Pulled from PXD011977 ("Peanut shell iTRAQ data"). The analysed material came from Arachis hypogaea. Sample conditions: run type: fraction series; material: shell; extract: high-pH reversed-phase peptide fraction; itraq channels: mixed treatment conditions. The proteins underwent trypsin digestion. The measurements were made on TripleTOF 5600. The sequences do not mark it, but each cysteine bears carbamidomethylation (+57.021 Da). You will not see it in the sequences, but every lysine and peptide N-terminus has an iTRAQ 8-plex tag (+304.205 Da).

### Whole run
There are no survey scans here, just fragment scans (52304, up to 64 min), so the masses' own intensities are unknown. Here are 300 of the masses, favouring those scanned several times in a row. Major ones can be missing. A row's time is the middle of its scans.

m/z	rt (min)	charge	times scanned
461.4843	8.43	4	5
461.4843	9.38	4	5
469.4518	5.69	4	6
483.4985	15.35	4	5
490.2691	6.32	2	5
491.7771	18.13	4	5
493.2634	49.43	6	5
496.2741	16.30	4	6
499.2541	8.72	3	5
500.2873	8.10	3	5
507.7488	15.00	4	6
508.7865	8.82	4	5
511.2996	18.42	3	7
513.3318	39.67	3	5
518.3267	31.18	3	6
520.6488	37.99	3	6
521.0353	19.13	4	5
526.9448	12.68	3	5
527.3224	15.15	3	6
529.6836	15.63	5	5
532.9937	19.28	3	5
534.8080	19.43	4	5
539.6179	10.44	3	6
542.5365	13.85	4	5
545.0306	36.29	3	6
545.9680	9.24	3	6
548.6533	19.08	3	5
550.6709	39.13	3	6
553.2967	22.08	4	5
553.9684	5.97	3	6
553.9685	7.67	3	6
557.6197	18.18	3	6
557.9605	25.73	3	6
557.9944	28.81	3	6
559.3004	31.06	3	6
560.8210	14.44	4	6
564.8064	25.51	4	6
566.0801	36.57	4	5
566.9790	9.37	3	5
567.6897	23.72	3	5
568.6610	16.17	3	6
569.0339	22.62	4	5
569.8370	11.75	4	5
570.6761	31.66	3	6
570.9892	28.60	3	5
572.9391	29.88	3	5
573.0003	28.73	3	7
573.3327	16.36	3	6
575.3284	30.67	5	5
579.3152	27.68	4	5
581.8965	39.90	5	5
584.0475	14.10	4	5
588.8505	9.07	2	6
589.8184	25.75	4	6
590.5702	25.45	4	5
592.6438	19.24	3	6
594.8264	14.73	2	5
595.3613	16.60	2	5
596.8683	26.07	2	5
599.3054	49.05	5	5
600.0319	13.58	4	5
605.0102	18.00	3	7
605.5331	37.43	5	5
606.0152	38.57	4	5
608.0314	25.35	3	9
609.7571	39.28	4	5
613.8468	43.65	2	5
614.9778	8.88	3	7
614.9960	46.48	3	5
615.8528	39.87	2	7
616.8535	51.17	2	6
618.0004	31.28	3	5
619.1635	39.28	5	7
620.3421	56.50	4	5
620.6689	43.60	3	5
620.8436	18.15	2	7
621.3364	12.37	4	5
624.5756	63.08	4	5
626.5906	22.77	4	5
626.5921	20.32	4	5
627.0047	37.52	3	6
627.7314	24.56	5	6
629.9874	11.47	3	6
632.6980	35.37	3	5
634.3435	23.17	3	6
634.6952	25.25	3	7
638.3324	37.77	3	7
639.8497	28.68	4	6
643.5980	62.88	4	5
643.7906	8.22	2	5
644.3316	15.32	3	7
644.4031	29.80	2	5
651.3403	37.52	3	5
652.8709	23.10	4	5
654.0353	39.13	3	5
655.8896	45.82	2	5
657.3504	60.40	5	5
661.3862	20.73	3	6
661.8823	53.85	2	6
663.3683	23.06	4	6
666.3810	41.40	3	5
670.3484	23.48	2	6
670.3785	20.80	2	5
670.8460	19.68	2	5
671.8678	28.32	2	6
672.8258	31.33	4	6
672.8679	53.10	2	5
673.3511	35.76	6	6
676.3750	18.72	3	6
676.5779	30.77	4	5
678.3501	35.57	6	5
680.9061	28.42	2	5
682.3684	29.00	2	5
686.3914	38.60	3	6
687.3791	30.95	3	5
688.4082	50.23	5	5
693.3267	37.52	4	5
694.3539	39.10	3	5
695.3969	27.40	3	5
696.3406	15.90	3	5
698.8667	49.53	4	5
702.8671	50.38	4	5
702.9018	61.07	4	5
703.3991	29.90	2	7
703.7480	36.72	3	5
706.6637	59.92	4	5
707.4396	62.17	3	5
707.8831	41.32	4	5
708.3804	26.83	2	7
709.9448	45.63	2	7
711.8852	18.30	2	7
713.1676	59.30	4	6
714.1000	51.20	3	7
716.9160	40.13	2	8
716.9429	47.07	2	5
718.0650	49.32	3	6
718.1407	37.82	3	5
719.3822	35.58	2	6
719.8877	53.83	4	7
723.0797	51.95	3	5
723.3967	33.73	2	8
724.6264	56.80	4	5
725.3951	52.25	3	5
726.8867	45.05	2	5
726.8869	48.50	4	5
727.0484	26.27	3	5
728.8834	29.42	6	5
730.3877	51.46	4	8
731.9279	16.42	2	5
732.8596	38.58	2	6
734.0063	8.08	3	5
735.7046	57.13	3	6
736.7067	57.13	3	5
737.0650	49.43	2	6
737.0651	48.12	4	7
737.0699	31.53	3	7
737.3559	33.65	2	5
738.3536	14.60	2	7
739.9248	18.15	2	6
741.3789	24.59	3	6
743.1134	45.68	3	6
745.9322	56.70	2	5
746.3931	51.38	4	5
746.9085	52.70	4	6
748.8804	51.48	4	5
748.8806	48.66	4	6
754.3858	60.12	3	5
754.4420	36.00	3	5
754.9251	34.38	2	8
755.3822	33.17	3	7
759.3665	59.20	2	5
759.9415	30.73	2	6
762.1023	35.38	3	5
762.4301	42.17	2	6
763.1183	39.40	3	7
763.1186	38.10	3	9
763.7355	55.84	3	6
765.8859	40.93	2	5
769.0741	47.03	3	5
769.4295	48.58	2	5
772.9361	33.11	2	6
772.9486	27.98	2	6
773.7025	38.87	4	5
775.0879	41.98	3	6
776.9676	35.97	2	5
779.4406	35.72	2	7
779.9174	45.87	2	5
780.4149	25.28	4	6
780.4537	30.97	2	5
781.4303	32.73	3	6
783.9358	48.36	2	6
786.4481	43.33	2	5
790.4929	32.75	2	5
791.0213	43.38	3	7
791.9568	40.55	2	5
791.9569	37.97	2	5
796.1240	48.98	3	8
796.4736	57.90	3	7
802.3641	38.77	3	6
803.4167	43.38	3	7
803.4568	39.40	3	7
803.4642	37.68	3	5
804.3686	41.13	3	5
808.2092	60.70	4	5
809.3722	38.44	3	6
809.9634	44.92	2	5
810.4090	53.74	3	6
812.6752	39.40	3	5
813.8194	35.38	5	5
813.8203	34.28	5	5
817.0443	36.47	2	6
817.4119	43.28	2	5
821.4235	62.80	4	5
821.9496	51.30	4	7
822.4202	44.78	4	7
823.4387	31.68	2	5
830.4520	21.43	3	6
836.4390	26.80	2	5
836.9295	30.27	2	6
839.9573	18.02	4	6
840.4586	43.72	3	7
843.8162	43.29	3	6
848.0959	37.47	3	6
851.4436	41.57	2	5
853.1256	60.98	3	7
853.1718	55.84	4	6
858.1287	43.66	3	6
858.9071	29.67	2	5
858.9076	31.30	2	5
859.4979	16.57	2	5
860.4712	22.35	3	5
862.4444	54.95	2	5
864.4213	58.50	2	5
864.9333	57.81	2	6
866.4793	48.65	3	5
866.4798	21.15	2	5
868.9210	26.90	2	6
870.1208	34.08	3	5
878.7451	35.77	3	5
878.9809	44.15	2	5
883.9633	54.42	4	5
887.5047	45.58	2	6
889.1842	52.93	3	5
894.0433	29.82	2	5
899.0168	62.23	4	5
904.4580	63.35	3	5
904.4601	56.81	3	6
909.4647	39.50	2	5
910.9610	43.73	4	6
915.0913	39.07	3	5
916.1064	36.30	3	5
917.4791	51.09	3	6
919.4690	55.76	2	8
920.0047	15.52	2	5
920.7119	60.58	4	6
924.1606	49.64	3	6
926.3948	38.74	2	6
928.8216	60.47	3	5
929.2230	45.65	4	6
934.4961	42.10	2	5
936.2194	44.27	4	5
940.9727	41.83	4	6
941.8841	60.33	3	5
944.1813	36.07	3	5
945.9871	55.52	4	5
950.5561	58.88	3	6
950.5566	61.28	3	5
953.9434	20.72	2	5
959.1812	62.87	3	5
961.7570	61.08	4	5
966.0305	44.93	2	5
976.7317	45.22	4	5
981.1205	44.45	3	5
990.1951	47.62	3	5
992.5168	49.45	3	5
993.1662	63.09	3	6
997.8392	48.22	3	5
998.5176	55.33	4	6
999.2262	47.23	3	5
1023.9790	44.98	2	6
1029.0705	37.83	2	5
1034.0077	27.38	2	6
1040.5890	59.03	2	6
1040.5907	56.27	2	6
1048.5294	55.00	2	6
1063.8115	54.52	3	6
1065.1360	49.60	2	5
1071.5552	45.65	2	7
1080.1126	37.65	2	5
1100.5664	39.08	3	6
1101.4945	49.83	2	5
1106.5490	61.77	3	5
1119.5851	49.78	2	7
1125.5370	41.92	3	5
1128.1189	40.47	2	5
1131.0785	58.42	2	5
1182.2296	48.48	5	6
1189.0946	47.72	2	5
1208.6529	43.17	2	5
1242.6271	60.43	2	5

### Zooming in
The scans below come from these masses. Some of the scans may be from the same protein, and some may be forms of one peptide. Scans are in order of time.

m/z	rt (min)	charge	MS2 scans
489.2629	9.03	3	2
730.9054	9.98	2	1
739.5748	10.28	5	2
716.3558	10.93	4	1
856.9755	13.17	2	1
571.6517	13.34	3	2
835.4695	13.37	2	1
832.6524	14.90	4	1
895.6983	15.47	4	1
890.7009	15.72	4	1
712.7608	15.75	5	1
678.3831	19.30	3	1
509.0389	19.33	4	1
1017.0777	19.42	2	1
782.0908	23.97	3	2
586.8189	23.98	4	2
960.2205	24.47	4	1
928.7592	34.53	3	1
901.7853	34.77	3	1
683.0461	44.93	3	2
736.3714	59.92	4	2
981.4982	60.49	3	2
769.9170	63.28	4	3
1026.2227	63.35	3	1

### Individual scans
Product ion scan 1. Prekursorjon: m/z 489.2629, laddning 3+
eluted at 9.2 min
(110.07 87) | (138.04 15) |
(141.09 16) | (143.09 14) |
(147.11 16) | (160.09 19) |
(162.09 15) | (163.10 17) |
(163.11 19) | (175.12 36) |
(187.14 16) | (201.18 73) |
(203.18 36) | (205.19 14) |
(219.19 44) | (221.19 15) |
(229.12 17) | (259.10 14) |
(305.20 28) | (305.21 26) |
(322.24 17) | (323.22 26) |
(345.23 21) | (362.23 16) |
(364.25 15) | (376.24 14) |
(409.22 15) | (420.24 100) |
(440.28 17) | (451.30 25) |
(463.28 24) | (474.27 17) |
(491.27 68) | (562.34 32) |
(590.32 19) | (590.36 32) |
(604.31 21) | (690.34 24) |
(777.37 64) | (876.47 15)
Putative IDs:
- DAVVSSEEVAR (almost certain, 99%)
Peak identities: 175.12 [y1], 229.12 [y4-NH3++], 305.21 [tag ion], 345.23 [y3], 420.24 [b1], 463.28 [a2], 474.27 [y4], 491.27 [b2], 562.34 [a3], 690.34 [y6], 777.37 [y7]

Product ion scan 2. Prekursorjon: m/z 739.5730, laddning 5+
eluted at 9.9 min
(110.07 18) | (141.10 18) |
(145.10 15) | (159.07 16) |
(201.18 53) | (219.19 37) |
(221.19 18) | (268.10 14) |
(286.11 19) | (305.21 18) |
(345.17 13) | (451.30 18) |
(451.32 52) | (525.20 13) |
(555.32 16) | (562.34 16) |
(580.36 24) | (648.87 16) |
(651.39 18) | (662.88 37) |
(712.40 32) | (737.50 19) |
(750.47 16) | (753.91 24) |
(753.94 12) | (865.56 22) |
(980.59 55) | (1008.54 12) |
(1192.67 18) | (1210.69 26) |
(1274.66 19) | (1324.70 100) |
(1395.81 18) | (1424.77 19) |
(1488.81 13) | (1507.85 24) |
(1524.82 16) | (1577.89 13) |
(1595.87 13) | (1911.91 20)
Putative IDs:
- KQDETNVTATSN[Deamidated]AGETYHEEEVAEK (about even, 55%)
- KQDETNVTATSNAGETYHEEEVAEK with an M+1 precursor (less likely, 35%)
Peak identities (first sequence): 110.07 [imm H], 305.21 [tag ion], 451.32 [y1], 555.32 [b4++], 562.34 [y2-H2O], 580.36 [y2], 651.39 [y3], 662.88 [b6++], 712.40 [b7++], 737.50 [b1], 750.47 [y4], 753.91 [b8-H2O++], 865.56 [b2], 980.59 [b3], 1008.54 [y6], 1192.67 [b5-H2O], 1210.69 [b5], 1274.66 [y8], 1324.70 [b6], 1507.85 [b8-NH3], 1524.82 [b8], 1577.89 [b9-H2O], 1595.87 [b9]

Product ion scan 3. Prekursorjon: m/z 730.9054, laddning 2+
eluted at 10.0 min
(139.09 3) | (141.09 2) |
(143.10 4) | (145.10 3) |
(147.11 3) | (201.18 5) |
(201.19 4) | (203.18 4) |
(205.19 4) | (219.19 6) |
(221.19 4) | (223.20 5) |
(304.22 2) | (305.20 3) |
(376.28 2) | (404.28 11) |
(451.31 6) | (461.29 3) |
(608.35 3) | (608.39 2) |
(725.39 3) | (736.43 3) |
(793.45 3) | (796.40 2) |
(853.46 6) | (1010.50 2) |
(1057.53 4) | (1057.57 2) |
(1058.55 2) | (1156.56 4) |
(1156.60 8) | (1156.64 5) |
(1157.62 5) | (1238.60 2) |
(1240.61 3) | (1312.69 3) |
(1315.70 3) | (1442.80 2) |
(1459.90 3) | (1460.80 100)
Putative IDs:
- VGFGAGGCK (almost certain, 99%)
Peak identities: 376.28 [a1], 404.28 [b1], 451.31 [y1], 725.39 [y4], 736.43 [b5], 793.45 [b6], 853.46 [y6], 1010.50 [b8], 1057.53 [y8]

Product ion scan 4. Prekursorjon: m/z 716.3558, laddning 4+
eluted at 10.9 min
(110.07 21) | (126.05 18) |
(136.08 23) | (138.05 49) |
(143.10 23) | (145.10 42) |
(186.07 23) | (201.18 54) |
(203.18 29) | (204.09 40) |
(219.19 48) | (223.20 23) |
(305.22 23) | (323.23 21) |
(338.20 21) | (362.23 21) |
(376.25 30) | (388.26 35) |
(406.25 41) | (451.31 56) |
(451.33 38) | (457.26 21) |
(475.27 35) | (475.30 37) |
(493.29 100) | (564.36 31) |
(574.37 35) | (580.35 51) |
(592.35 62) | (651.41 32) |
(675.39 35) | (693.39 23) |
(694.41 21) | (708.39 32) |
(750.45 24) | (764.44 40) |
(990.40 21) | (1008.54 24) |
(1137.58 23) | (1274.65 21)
Putative IDs:
- TSVTATSN[Deamidated]AGETYHEEEVAEK (more likely than not, 65%)
- TSVTATSNAGETYHEEEVAEK with an M+1 precursor (less likely, 20%)
- none of these (less likely, 15%)
Peak identities (first sequence): 110.07 [imm H], 136.08 [imm Y], 406.25 [b1], 451.31 [y1], 475.27 [b2-H2O], 493.29 [b2], 564.36 [a3], 580.35 [y2], 592.35 [b3], 651.41 [y3], 675.39 [b4-H2O], 750.45 [y4], 764.44 [b5], 1008.54 [y6], 1137.58 [y7], 1274.65 [y8]

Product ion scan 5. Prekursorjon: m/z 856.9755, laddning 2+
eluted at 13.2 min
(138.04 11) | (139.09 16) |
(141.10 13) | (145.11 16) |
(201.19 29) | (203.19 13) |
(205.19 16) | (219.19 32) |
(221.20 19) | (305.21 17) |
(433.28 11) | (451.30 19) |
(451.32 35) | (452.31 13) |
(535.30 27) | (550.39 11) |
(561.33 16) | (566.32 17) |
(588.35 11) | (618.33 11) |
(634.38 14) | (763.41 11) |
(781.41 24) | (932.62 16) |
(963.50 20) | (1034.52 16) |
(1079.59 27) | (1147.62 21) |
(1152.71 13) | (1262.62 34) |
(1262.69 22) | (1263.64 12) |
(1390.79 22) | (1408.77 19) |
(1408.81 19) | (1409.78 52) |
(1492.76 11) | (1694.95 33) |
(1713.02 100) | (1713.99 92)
Putative IDs:
- TEVEAEAIDK (almost certain, 99%)
Peak identities: 305.21 [tag ion], 451.32 [y1], 535.30 [b2], 634.38 [b3], 763.41 [b4], 963.50 [b6], 1034.52 [b7], 1079.59 [y7], 1147.62 [b8], 1262.62 [b9]

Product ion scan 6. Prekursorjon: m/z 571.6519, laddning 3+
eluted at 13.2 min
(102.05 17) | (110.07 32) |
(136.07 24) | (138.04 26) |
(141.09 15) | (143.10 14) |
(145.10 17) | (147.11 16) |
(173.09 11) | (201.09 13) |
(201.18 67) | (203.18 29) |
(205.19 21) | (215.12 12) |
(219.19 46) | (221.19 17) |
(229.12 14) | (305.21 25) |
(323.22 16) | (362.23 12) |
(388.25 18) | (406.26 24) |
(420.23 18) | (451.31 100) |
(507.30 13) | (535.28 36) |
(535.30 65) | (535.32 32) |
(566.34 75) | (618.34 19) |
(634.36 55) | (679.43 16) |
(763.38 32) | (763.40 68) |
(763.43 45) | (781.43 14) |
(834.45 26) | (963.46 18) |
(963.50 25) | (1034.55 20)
The same neutral mass as scan 5, in a different charge state and at about the same time. Shared peaks include that scan's b2, b3, b4, b6 and b7.
Putative IDs:
- TEVEAEAIDK (almost certain, 99%)
Peak identities: 102.05 [imm E], 406.26 [b1], 451.31 [y1], 507.30 [a2], 535.30 [b2], 566.34 [y2], 634.36 [b3], 679.43 [y3], 763.40 [b4], 834.45 [b5], 963.50 [b6], 1034.55 [b7]

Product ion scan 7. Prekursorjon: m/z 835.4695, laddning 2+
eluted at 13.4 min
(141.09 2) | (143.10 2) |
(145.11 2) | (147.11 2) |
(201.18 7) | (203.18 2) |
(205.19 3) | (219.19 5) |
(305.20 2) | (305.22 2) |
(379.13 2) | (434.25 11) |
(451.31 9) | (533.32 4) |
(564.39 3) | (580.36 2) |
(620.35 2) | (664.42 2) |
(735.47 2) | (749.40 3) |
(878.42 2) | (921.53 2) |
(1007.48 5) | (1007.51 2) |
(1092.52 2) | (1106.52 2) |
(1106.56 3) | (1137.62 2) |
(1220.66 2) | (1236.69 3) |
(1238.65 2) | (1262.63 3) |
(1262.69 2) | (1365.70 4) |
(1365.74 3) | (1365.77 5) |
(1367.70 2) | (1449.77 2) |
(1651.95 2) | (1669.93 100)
Putative IDs:
- EVSEEEVLK (almost certain, 99%)
Peak identities: 434.25 [b1], 451.31 [y1], 533.32 [b2], 620.35 [b3], 749.40 [b4], 878.42 [b5], 921.53 [y5], 1007.48 [b6], 1137.62 [y7], 1236.69 [y8], 1669.93 [prec]

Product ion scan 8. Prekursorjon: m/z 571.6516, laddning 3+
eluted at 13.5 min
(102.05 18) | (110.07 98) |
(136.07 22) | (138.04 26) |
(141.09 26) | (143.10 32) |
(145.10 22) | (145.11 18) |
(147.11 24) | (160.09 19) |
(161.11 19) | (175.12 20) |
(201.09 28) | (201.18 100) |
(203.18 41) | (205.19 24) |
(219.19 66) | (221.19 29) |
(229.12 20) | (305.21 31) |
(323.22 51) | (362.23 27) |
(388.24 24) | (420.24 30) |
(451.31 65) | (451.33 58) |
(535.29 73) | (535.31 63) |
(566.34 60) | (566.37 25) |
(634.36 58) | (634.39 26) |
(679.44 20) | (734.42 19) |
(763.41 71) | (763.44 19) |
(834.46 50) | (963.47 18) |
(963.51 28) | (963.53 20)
The same precursor as scan 6 and at about the same time. Recurring here: scan 6's b3, b4, b5, b6, y2 and y3.
Putative IDs:
- TEVEAEAIDK (almost certain, 99%)
Peak identities: 102.05 [imm E], 451.33 [y1], 535.31 [b2], 566.34 [y2], 634.36 [b3], 679.44 [y3], 763.41 [b4], 834.46 [b5], 963.51 [b6]

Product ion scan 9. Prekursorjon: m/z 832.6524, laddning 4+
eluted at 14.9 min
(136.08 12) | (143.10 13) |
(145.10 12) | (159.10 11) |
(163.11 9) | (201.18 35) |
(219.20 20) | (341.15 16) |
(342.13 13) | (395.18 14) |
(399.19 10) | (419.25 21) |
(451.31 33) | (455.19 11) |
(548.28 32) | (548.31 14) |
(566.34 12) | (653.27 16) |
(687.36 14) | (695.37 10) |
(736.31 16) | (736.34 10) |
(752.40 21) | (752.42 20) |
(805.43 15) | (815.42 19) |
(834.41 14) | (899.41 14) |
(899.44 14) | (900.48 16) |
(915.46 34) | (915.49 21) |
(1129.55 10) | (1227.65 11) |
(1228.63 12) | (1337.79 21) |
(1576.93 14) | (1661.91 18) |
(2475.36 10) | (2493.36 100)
Putative IDs:
- NEPTSPPAEEETVSSGGPQDVYGEDK (about even, 60%)
- none of these (about even, 40%)
Peak identities: 136.08 [imm Y], 419.25 [b1], 451.31 [y1], 548.28 [b2], 566.34 [y2], 695.37 [y3], 752.40 [y4], 915.46 [y5], 1129.55 [y7]

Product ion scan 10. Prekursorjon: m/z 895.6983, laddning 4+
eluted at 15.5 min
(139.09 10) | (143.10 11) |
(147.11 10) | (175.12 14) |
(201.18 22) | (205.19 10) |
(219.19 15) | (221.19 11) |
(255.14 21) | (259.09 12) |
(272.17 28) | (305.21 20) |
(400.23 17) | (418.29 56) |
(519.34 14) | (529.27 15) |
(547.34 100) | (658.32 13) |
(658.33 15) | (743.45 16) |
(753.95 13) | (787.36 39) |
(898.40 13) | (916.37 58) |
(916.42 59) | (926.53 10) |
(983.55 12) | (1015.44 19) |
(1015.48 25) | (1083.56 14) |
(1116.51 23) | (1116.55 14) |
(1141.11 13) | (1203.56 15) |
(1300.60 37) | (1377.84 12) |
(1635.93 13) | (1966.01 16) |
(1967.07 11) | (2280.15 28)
Putative IDs:
- LEPVTTKEESQDAENPSTVEEEEQPR (almost certain, 99%)
Peak identities: 175.12 [y1], 255.14 [y2-NH3], 259.09 [internal EE], 272.17 [y2], 305.21 [tag ion], 400.23 [y3], 418.29 [b1], 519.34 [a2], 529.27 [y4], 547.34 [b2], 658.32 [y5], 743.45 [b4], 753.95 [b8++], 787.36 [y6], 898.40 [y7-H2O], 916.42 [y7], 983.55 [b12++], 1015.48 [y8], 1083.56 [b14++], 1116.51 [y9], 1203.56 [y10], 1300.60 [y11], 1377.84 [b7], 1635.93 [b9], 2280.15 [b15]

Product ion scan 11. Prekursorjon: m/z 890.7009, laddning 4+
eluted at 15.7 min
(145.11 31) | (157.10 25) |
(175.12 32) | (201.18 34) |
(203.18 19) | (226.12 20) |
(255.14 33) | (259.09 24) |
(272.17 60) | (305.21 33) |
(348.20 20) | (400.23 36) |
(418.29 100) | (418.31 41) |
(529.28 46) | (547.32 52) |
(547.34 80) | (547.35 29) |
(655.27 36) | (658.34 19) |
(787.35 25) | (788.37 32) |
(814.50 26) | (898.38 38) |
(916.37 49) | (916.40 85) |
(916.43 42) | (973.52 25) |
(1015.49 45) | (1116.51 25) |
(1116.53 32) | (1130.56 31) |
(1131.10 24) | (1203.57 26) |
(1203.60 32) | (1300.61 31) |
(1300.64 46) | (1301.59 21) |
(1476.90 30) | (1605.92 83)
Putative IDs:
- LEPVATKEEPQDAENPSTVEEEEQPR (almost certain, 99%)
Peak identities: 175.12 [y1], 226.12 [internal PQ], 255.14 [y2-NH3], 259.09 [internal EE], 272.17 [y2], 305.21 [tag ion], 400.23 [y3], 529.28 [y4], 547.34 [b2], 655.27 [internal PQDAEN], 787.35 [y6], 814.50 [b5], 898.38 [y7-H2O], 916.40 [y7], 973.52 [b12++], 1015.49 [y8], 1116.51 [y9], 1300.61 [y11], 1476.90 [b8], 1605.92 [b9]

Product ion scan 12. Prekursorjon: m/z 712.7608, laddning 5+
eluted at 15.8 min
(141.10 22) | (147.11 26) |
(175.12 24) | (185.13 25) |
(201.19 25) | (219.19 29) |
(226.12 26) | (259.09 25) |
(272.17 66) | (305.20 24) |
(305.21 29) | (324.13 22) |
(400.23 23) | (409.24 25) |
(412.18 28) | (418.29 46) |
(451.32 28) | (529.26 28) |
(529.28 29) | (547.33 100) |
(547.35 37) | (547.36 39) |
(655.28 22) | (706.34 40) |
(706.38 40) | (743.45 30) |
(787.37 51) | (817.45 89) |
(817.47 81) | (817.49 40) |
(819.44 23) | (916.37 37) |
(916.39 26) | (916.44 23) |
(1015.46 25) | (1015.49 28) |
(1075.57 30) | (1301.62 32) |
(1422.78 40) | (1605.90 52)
The same neutral mass as scan 11, in a different charge state and at about the same time. The peaks in common include scan 11's b2, b9, y1, y2, y3 and y7.
Putative IDs:
- LEPVATKEEPQDAENPSTVEEEEQPR (highly likely, 90%)
Peak identities: 175.12 [y1], 272.17 [y2], 400.23 [y3], 412.18 [internal PQDA], 418.29 [b1], 529.26 [y4], 547.33 [b2], 743.45 [b4], 916.39 [y7], 1015.46 [y8], 1605.90 [b9]

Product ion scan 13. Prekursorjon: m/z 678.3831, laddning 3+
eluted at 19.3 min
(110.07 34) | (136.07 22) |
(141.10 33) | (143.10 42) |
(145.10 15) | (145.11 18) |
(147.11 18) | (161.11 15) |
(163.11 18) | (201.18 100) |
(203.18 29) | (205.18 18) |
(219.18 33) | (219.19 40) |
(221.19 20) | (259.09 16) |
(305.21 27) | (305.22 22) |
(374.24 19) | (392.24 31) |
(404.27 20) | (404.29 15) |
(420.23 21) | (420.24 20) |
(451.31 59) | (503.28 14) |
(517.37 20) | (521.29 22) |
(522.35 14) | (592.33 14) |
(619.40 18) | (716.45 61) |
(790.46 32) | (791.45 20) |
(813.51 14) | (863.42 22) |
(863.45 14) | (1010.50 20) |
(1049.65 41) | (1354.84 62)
Putative IDs:
- DTPSTGFLPPPPAK (almost certain, 99%)
Peak identities: 392.24 [a1], 420.24 [b1], 451.31 [y1], 503.28 [b2-H2O], 521.29 [b2], 522.35 [y2], 619.40 [y3], 716.45 [y4], 813.51 [y5], 863.45 [b6], 1010.50 [b7]

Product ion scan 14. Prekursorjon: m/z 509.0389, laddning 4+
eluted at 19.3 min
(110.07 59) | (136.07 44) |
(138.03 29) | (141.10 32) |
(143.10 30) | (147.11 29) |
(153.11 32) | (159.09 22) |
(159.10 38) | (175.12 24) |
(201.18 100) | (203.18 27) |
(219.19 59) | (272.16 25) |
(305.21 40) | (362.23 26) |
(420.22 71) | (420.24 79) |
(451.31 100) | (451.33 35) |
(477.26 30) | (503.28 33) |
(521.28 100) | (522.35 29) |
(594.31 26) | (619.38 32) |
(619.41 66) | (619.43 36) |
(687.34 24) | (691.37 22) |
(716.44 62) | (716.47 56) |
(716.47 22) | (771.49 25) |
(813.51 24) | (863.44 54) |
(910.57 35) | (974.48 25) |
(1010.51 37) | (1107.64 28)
Same neutral mass as scan 13, at another charge and at about the same time. Shared peaks include scan 13's b2, b6, b7, y1, y2, y3, y4 and y5.
Putative IDs:
- DTPSTGFLPPPPAK (almost certain, 99%)
Peak identities: 305.21 [tag ion], 420.24 [b1], 451.31 [y1], 503.28 [b2-H2O], 521.28 [b2], 522.35 [y2], 619.41 [y3], 716.47 [y4], 813.51 [y5], 863.44 [b6], 910.57 [y6], 1010.51 [b7]

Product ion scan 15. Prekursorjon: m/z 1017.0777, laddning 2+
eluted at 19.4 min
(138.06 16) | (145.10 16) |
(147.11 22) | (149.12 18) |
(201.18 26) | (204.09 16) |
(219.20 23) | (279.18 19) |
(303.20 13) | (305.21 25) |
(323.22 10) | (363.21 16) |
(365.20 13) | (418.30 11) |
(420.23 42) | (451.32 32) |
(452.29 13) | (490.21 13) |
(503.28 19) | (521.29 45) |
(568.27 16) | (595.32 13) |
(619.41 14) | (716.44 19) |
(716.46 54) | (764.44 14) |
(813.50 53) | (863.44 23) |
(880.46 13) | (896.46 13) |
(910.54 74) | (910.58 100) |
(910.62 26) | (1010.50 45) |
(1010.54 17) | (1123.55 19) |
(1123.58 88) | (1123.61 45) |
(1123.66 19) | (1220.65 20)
The same neutral mass as scan 13, at another charge and at about the same time. The peaks in common include that scan's b2, b6, b7, y1, y3 and y4.
Putative IDs:
- DTPSTGFLPPPPAK (almost certain, 99%)
Peak identities: 305.21 [tag ion], 420.23 [b1], 451.32 [y1], 503.28 [b2-H2O], 521.29 [b2], 619.41 [y3], 716.46 [y4], 863.44 [b6], 910.58 [y6], 1010.50 [b7], 1123.58 [b8], 1220.65 [b9]

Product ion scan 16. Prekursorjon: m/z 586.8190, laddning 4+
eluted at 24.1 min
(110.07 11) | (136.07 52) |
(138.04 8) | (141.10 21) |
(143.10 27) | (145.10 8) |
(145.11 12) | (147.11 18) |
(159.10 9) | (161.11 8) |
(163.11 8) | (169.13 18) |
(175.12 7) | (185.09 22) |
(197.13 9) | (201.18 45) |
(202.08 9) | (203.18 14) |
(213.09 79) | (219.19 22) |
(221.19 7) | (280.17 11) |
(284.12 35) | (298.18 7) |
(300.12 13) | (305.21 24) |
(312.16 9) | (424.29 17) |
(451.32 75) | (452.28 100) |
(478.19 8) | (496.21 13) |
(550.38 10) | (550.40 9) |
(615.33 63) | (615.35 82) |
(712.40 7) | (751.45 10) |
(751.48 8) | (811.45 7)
Putative IDs:
- FYPVTSPDAPDVSNVK (highly likely, 90%)
Peak identities: 136.07 [imm Y], 280.17 [internal PVT-H2O], 284.12 [internal PDA], 298.18 [internal PVT], 300.12 [internal SPD], 305.21 [tag ion], 424.29 [a1], 451.32 [y1], 452.28 [b1], 550.38 [y2], 615.35 [b2], 712.40 [b3], 751.45 [y4], 811.45 [b4]

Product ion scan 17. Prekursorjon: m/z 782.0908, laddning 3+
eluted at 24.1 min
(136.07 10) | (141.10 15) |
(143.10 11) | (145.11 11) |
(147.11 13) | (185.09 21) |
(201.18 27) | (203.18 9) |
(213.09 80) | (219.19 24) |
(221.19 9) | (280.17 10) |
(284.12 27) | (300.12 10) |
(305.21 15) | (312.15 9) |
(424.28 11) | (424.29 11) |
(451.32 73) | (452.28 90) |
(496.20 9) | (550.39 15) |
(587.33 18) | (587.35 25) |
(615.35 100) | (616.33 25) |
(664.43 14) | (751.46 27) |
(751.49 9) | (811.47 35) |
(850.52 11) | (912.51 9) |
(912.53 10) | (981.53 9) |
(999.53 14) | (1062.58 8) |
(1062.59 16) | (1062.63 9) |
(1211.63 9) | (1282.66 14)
Same neutral mass as scan 16, at another charge and at about the same time. Recurring here: scan 16's b1, b2, b4, y1, y2 and y4.
Putative IDs:
- FYPVTSPDAPDVSNVK (almost certain, 99%)
Peak identities: 136.07 [imm Y], 185.09 [internal SP], 213.09 [internal PD], 284.12 [internal PDA], 300.12 [internal SPD], 312.15 [internal PDV], 424.29 [a1], 451.32 [y1], 452.28 [b1], 496.20 [internal PDAPD], 550.39 [y2], 587.35 [a2], 615.35 [b2], 616.33 [y9-NH3++], 664.43 [y3], 751.46 [y4], 811.47 [b4], 850.52 [y5], 912.51 [b5], 981.53 [b6-H2O], 999.53 [b6], 1062.63 [y7], 1211.63 [b8], 1282.66 [b9]

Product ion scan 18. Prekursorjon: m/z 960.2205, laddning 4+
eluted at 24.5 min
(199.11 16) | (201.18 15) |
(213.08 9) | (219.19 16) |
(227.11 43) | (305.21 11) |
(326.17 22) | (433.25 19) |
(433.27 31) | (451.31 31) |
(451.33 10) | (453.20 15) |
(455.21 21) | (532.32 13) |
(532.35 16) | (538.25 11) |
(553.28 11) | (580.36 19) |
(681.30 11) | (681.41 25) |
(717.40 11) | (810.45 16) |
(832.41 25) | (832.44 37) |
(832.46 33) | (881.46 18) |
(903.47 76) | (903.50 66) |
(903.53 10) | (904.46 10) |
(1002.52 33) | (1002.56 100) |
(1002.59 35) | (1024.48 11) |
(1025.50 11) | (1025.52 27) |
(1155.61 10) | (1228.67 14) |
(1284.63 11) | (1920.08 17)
Putative IDs:
- QVNADAVPEPEVETLEETNNAEEGSAETEK (highly likely, 90%)
Peak identities: 305.21 [tag ion], 433.27 [b1], 451.31 [y1], 455.21 [internal EPEV], 532.35 [b2], 580.36 [y2], 681.41 [y3], 810.45 [y4], 832.44 [b5], 903.47 [b6], 1002.56 [b7], 1025.52 [y7], 1228.67 [b9]

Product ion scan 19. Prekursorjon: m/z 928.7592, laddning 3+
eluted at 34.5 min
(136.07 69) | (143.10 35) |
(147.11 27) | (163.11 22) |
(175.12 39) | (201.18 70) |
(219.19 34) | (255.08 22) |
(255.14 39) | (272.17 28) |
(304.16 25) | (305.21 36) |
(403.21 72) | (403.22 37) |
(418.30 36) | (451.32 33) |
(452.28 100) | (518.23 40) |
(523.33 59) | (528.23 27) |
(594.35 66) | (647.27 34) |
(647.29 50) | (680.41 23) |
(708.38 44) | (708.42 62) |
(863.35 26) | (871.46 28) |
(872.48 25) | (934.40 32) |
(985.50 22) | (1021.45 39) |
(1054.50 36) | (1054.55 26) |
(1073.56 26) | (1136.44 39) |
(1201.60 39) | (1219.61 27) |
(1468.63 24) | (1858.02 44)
Putative IDs:
- FAANYNSFPGQFDSATDEDMPR (almost certain, 99%)
Peak identities: 136.07 [imm Y], 175.12 [y1], 255.14 [y2-NH3], 272.17 [y2], 403.21 [y3], 452.28 [b1], 518.23 [y4], 523.33 [b2], 594.35 [b3], 647.29 [y5], 708.38 [b4], 863.35 [y7], 871.46 [b5], 934.40 [y8], 985.50 [b6], 1136.44 [y10], 1201.60 [b8-H2O], 1219.61 [b8], 1468.63 [y13]

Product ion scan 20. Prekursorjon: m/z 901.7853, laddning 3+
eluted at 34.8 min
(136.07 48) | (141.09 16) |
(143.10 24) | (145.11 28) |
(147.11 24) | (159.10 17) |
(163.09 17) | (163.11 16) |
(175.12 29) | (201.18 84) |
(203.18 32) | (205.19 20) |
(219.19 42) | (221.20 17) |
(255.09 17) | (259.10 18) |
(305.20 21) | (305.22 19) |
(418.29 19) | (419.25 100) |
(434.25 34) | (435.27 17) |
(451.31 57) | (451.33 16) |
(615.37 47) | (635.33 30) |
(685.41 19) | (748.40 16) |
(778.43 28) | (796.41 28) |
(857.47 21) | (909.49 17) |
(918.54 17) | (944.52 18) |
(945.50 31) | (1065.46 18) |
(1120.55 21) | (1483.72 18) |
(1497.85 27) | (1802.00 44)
Putative IDs:
- NPVYSDTGMVDYLSGDAYK (highly likely, 90%)
Peak identities: 136.07 [imm Y], 419.25 [b1], 451.31 [y1], 615.37 [b3], 685.41 [y3], 778.43 [b4], 1120.55 [b8-H2O]

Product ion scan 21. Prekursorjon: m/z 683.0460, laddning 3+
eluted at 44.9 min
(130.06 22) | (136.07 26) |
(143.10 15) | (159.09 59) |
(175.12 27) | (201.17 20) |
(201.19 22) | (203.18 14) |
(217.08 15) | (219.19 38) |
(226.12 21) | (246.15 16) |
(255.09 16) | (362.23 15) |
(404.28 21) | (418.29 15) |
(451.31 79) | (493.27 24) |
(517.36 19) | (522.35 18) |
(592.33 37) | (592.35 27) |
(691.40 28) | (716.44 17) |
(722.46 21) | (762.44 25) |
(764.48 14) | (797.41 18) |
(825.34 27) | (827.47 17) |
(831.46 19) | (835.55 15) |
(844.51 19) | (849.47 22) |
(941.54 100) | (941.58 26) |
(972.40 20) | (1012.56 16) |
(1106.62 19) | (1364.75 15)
Putative IDs:
- GMVVASWAPQVEILSR (almost certain, 99%)
Peak identities: 159.09 [imm W], 175.12 [y1], 226.12 [internal PQ], 362.23 [b1], 493.27 [b2], 592.35 [b3], 691.40 [b4], 716.44 [y6], 762.44 [b5], 827.47 [y7-NH3], 831.46 [b6-H2O], 849.47 [b6], 941.54 [y8], 1012.56 [y9], 1106.62 [b8]

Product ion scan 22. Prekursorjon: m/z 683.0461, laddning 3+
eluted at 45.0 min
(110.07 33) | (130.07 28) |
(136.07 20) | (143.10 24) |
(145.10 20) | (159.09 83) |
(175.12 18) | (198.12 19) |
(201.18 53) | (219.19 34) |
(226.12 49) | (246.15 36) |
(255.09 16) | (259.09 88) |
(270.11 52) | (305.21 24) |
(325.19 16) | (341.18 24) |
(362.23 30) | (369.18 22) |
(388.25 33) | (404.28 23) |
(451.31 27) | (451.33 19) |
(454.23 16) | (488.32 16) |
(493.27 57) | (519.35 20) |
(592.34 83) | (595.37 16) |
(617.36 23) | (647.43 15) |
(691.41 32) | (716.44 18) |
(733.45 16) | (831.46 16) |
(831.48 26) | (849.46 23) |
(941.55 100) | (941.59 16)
The same precursor as scan 21 and at about the same time. Recurring here: that scan's b1, b2, b4, y6 and y8.
Putative IDs:
- GMVVASWAPQVEILSR (almost certain, 99%)
Peak identities: 159.09 [imm W], 325.19 [internal PQV], 362.23 [b1], 488.32 [y4], 493.27 [b2], 592.34 [b3], 617.36 [y5], 691.41 [b4], 716.44 [y6], 831.46 [b6-H2O], 941.55 [y8]

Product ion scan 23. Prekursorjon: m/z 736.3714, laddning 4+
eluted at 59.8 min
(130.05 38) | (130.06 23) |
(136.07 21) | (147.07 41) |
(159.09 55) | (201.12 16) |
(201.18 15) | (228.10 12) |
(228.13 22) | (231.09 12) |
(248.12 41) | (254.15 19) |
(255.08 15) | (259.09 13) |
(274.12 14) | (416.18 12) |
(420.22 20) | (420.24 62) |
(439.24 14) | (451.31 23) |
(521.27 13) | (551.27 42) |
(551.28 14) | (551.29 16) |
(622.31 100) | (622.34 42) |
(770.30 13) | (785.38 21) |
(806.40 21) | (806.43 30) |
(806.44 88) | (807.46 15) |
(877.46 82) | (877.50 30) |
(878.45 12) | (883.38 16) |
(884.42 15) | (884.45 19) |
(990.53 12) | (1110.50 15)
Putative IDs:
- DMALAALSETGSSSASLANLVQSWTQ (highly likely, 90%)
Peak identities: 130.05 [y1-NH3], 147.07 [y1], 159.09 [imm W], 231.09 [y2-NH3], 248.12 [y2], 420.24 [b1], 551.28 [b2], 622.31 [b3], 806.44 [b5], 877.46 [b6]

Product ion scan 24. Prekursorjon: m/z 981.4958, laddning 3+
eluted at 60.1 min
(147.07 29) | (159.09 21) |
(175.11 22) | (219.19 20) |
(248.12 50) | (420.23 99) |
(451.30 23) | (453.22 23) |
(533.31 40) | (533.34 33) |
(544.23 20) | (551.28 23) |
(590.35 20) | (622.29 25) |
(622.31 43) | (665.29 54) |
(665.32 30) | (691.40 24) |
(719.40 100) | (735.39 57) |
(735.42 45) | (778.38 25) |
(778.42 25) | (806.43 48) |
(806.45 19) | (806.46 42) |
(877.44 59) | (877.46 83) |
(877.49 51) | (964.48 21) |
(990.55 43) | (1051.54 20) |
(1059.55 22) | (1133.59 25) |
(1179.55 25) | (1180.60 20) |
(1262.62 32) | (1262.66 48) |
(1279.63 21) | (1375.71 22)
The same neutral mass as scan 23, in a different charge state and at about the same time. Recurring here: that scan's b1, b2, b3, b5, b6, y1 and y2.
Putative IDs:
- DMALAALSETGSSSASLANLVQSWTQ (highly likely, 90%)
Peak identities: 147.07 [y1], 159.09 [imm W], 248.12 [y2], 420.23 [b1], 551.28 [b2], 622.31 [b3], 735.39 [b4], 806.43 [b5], 877.46 [b6], 990.55 [b7], 1059.55 [b8-H2O]

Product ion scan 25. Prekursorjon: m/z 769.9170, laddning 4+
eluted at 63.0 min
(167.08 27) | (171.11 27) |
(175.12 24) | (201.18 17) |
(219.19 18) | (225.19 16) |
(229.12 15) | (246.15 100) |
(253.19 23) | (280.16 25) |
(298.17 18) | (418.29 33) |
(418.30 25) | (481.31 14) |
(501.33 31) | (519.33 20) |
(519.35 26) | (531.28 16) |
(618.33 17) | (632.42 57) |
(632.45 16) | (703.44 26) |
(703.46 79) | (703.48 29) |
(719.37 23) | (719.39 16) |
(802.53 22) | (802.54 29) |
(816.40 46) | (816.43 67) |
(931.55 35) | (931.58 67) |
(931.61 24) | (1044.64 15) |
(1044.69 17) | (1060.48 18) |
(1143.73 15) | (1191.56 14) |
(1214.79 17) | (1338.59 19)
Putative IDs:
- LTIAVELVANPSIIFMDEPTSGLDAR (almost certain, 99%)
Peak identities: 175.12 [y1], 229.12 [internal VE], 246.15 [y2], 418.30 [b1], 501.33 [b2-H2O], 519.35 [b2], 531.28 [y5], 618.33 [y6], 632.42 [b3], 703.46 [b4], 719.37 [y7], 802.54 [b5], 816.43 [y8], 931.58 [b6], 1060.48 [y10], 1143.73 [b8], 1214.79 [b9], 1338.59 [y12]

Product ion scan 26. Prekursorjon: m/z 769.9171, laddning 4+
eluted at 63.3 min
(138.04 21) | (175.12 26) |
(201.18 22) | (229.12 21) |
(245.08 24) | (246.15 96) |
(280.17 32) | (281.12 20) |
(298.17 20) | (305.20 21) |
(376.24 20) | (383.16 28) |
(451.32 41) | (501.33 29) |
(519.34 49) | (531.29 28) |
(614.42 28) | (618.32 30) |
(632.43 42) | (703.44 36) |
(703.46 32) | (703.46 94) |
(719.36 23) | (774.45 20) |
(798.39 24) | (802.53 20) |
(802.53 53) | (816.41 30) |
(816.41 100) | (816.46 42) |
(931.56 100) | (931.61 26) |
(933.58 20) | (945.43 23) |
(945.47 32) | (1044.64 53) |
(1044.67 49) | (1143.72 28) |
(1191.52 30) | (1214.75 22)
The same precursor as scan 25 and at about the same time. Recurring here: scan 25's b5, b8, y1, y2, y5, y6, y7 and y8.
Putative IDs:
- LTIAVELVANPSIIFMDEPTSGLDAR (almost certain, 99%)
Peak identities: 175.12 [y1], 229.12 [y4-NH3++], 246.15 [y2], 501.33 [b2-H2O], 519.34 [b2], 531.29 [y5], 614.42 [b3-H2O], 618.32 [y6], 632.43 [b3], 703.46 [b4], 719.36 [y7], 798.39 [y8-H2O], 802.53 [b5], 816.41 [y8], 931.56 [b6], 945.47 [y9], 1044.67 [b7], 1143.72 [b8], 1191.52 [y11], 1214.75 [b9]

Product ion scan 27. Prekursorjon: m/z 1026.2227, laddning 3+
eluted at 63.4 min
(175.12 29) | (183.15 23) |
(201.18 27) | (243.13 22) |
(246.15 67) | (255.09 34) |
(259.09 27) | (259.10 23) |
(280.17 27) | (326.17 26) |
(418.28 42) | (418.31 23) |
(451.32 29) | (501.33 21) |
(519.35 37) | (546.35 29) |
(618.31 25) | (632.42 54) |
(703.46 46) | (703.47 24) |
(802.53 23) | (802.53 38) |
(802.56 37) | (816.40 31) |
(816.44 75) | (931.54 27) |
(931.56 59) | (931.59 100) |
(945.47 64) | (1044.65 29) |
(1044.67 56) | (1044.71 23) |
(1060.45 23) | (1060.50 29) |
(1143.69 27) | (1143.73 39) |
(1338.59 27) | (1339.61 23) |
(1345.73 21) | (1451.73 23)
Same neutral mass as scan 26, in a different charge state and at about the same time. The peaks in common include scan 26's b4, b5, b7, b8, y1, y2, y6 and y9.
Putative IDs:
- LTIAVELVANPSIIFMDEPTSGLDAR (almost certain, 99%)
Peak identities: 175.12 [y1], 243.13 [internal EL], 246.15 [y2], 501.33 [b2-H2O], 519.35 [b2], 618.31 [y6], 632.42 [b3], 703.47 [b4], 802.53 [b5], 816.44 [y8], 931.59 [b6], 945.47 [y9], 1044.65 [b7], 1060.50 [y10], 1143.73 [b8], 1338.59 [y12]

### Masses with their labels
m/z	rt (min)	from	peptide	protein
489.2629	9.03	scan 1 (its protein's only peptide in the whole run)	DAVVSSEEVAR	Eukaryotic translation initiation factor 4G (A0A445CUS7) (rests on one peptide)
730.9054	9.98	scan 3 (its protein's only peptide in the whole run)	VGFGAGGCK	Peptidase A1 domain-containing protein (A0A445EWU3) (rests on one peptide)
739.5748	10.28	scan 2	KQDETNVTATSN[Deamidated]AGETYHEEEVAEK (uncertain)	Uncharacterized protein (A0A445BLD8)
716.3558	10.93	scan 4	TSVTATSN[Deamidated]AGETYHEEEVAEK (uncertain)	a variant or close relative of Uncharacterized protein (A0A445BLD8)
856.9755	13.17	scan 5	TEVEAEAIDK	Uncharacterized protein (A0A445BLD8)
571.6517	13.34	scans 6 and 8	TEVEAEAIDK	Uncharacterized protein (A0A445BLD8)
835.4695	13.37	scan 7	EVSEEEVLK	Uncharacterized protein (A0A445BLD8)
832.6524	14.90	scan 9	NEPTSPPAEEETVSSGGPQDVYGEDK (uncertain)	ABC transporter G family member (A0A444Y907), if the peptide is right
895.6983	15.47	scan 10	LEPVTTKEESQDAENPSTVEEEEQPR	a variant or close relative of Uncharacterized protein (A0A445BLD8)
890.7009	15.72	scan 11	LEPVATKEEPQDAENPSTVEEEEQPR	Uncharacterized protein (A0A445BLD8)
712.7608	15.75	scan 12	LEPVATKEEPQDAENPSTVEEEEQPR	Uncharacterized protein (A0A445BLD8)
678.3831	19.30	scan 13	DTPSTGFLPPPPAK	TOM1-like protein (A0A445CAC1)
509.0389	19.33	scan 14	DTPSTGFLPPPPAK	TOM1-like protein (A0A445CAC1)
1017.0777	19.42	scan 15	DTPSTGFLPPPPAK	TOM1-like protein (A0A445CAC1)
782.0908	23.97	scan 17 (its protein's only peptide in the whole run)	FYPVTSPDAPDVSNVK	Protein HEAT INTOLERANT 4-like (A0A444ZXA3) (rests on one peptide)
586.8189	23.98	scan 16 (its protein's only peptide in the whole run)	FYPVTSPDAPDVSNVK	Protein HEAT INTOLERANT 4-like (A0A444ZXA3) (rests on one peptide)
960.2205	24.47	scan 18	QVNADAVPEPEVETLEETNNAEEGSAETEK	Uncharacterized protein (A0A445BLD8)
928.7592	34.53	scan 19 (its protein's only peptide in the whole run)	FAANYNSFPGQFDSATDEDMPR	NEDD8-activating enzyme E1 regulatory subunit (A0A445A5W6) (rests on one peptide)
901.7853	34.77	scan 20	NPVYSDTGMVDYLSGDAYK	TOM1-like protein (A0A445CAC1)
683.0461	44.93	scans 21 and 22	GMVVASWAPQVEILSR	Glycosyltransferase (A0A6B9V2A3)
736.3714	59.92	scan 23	DMALAALSETGSSSASLANLVQSWTQ	Glycosyltransferase (A0A6B9V2A3)
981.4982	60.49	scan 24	DMALAALSETGSSSASLANLVQSWTQ	Glycosyltransferase (A0A6B9V2A3)
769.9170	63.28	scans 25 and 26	LTIAVELVANPSIIFMDEPTSGLDAR	ABC transporter G family member (A0A444Y907)
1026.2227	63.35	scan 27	LTIAVELVANPSIIFMDEPTSGLDAR	ABC transporter G family member (A0A444Y907)

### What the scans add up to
- Scans 2, 4, 5, 6, 7, 8, 10, 11, 12 and 18: 7 peptides of Uncharacterized protein (Ahy_A09g045038, A0A445BLD8) or of its close relatives.
- Scans 13, 14, 15 and 20: 2 peptides of TOM1-like protein (Ahy_A07g033859, A0A445CAC1). These scans cover residues 339-357 and 427-440 of its 515 residues.
- Scans 21, 22, 23 and 24: 2 peptides of Glycosyltransferase (DS421_19g635310, A0A6B9V2A3). These scans cover residues 345-360 and 452-477 of its 477 residues.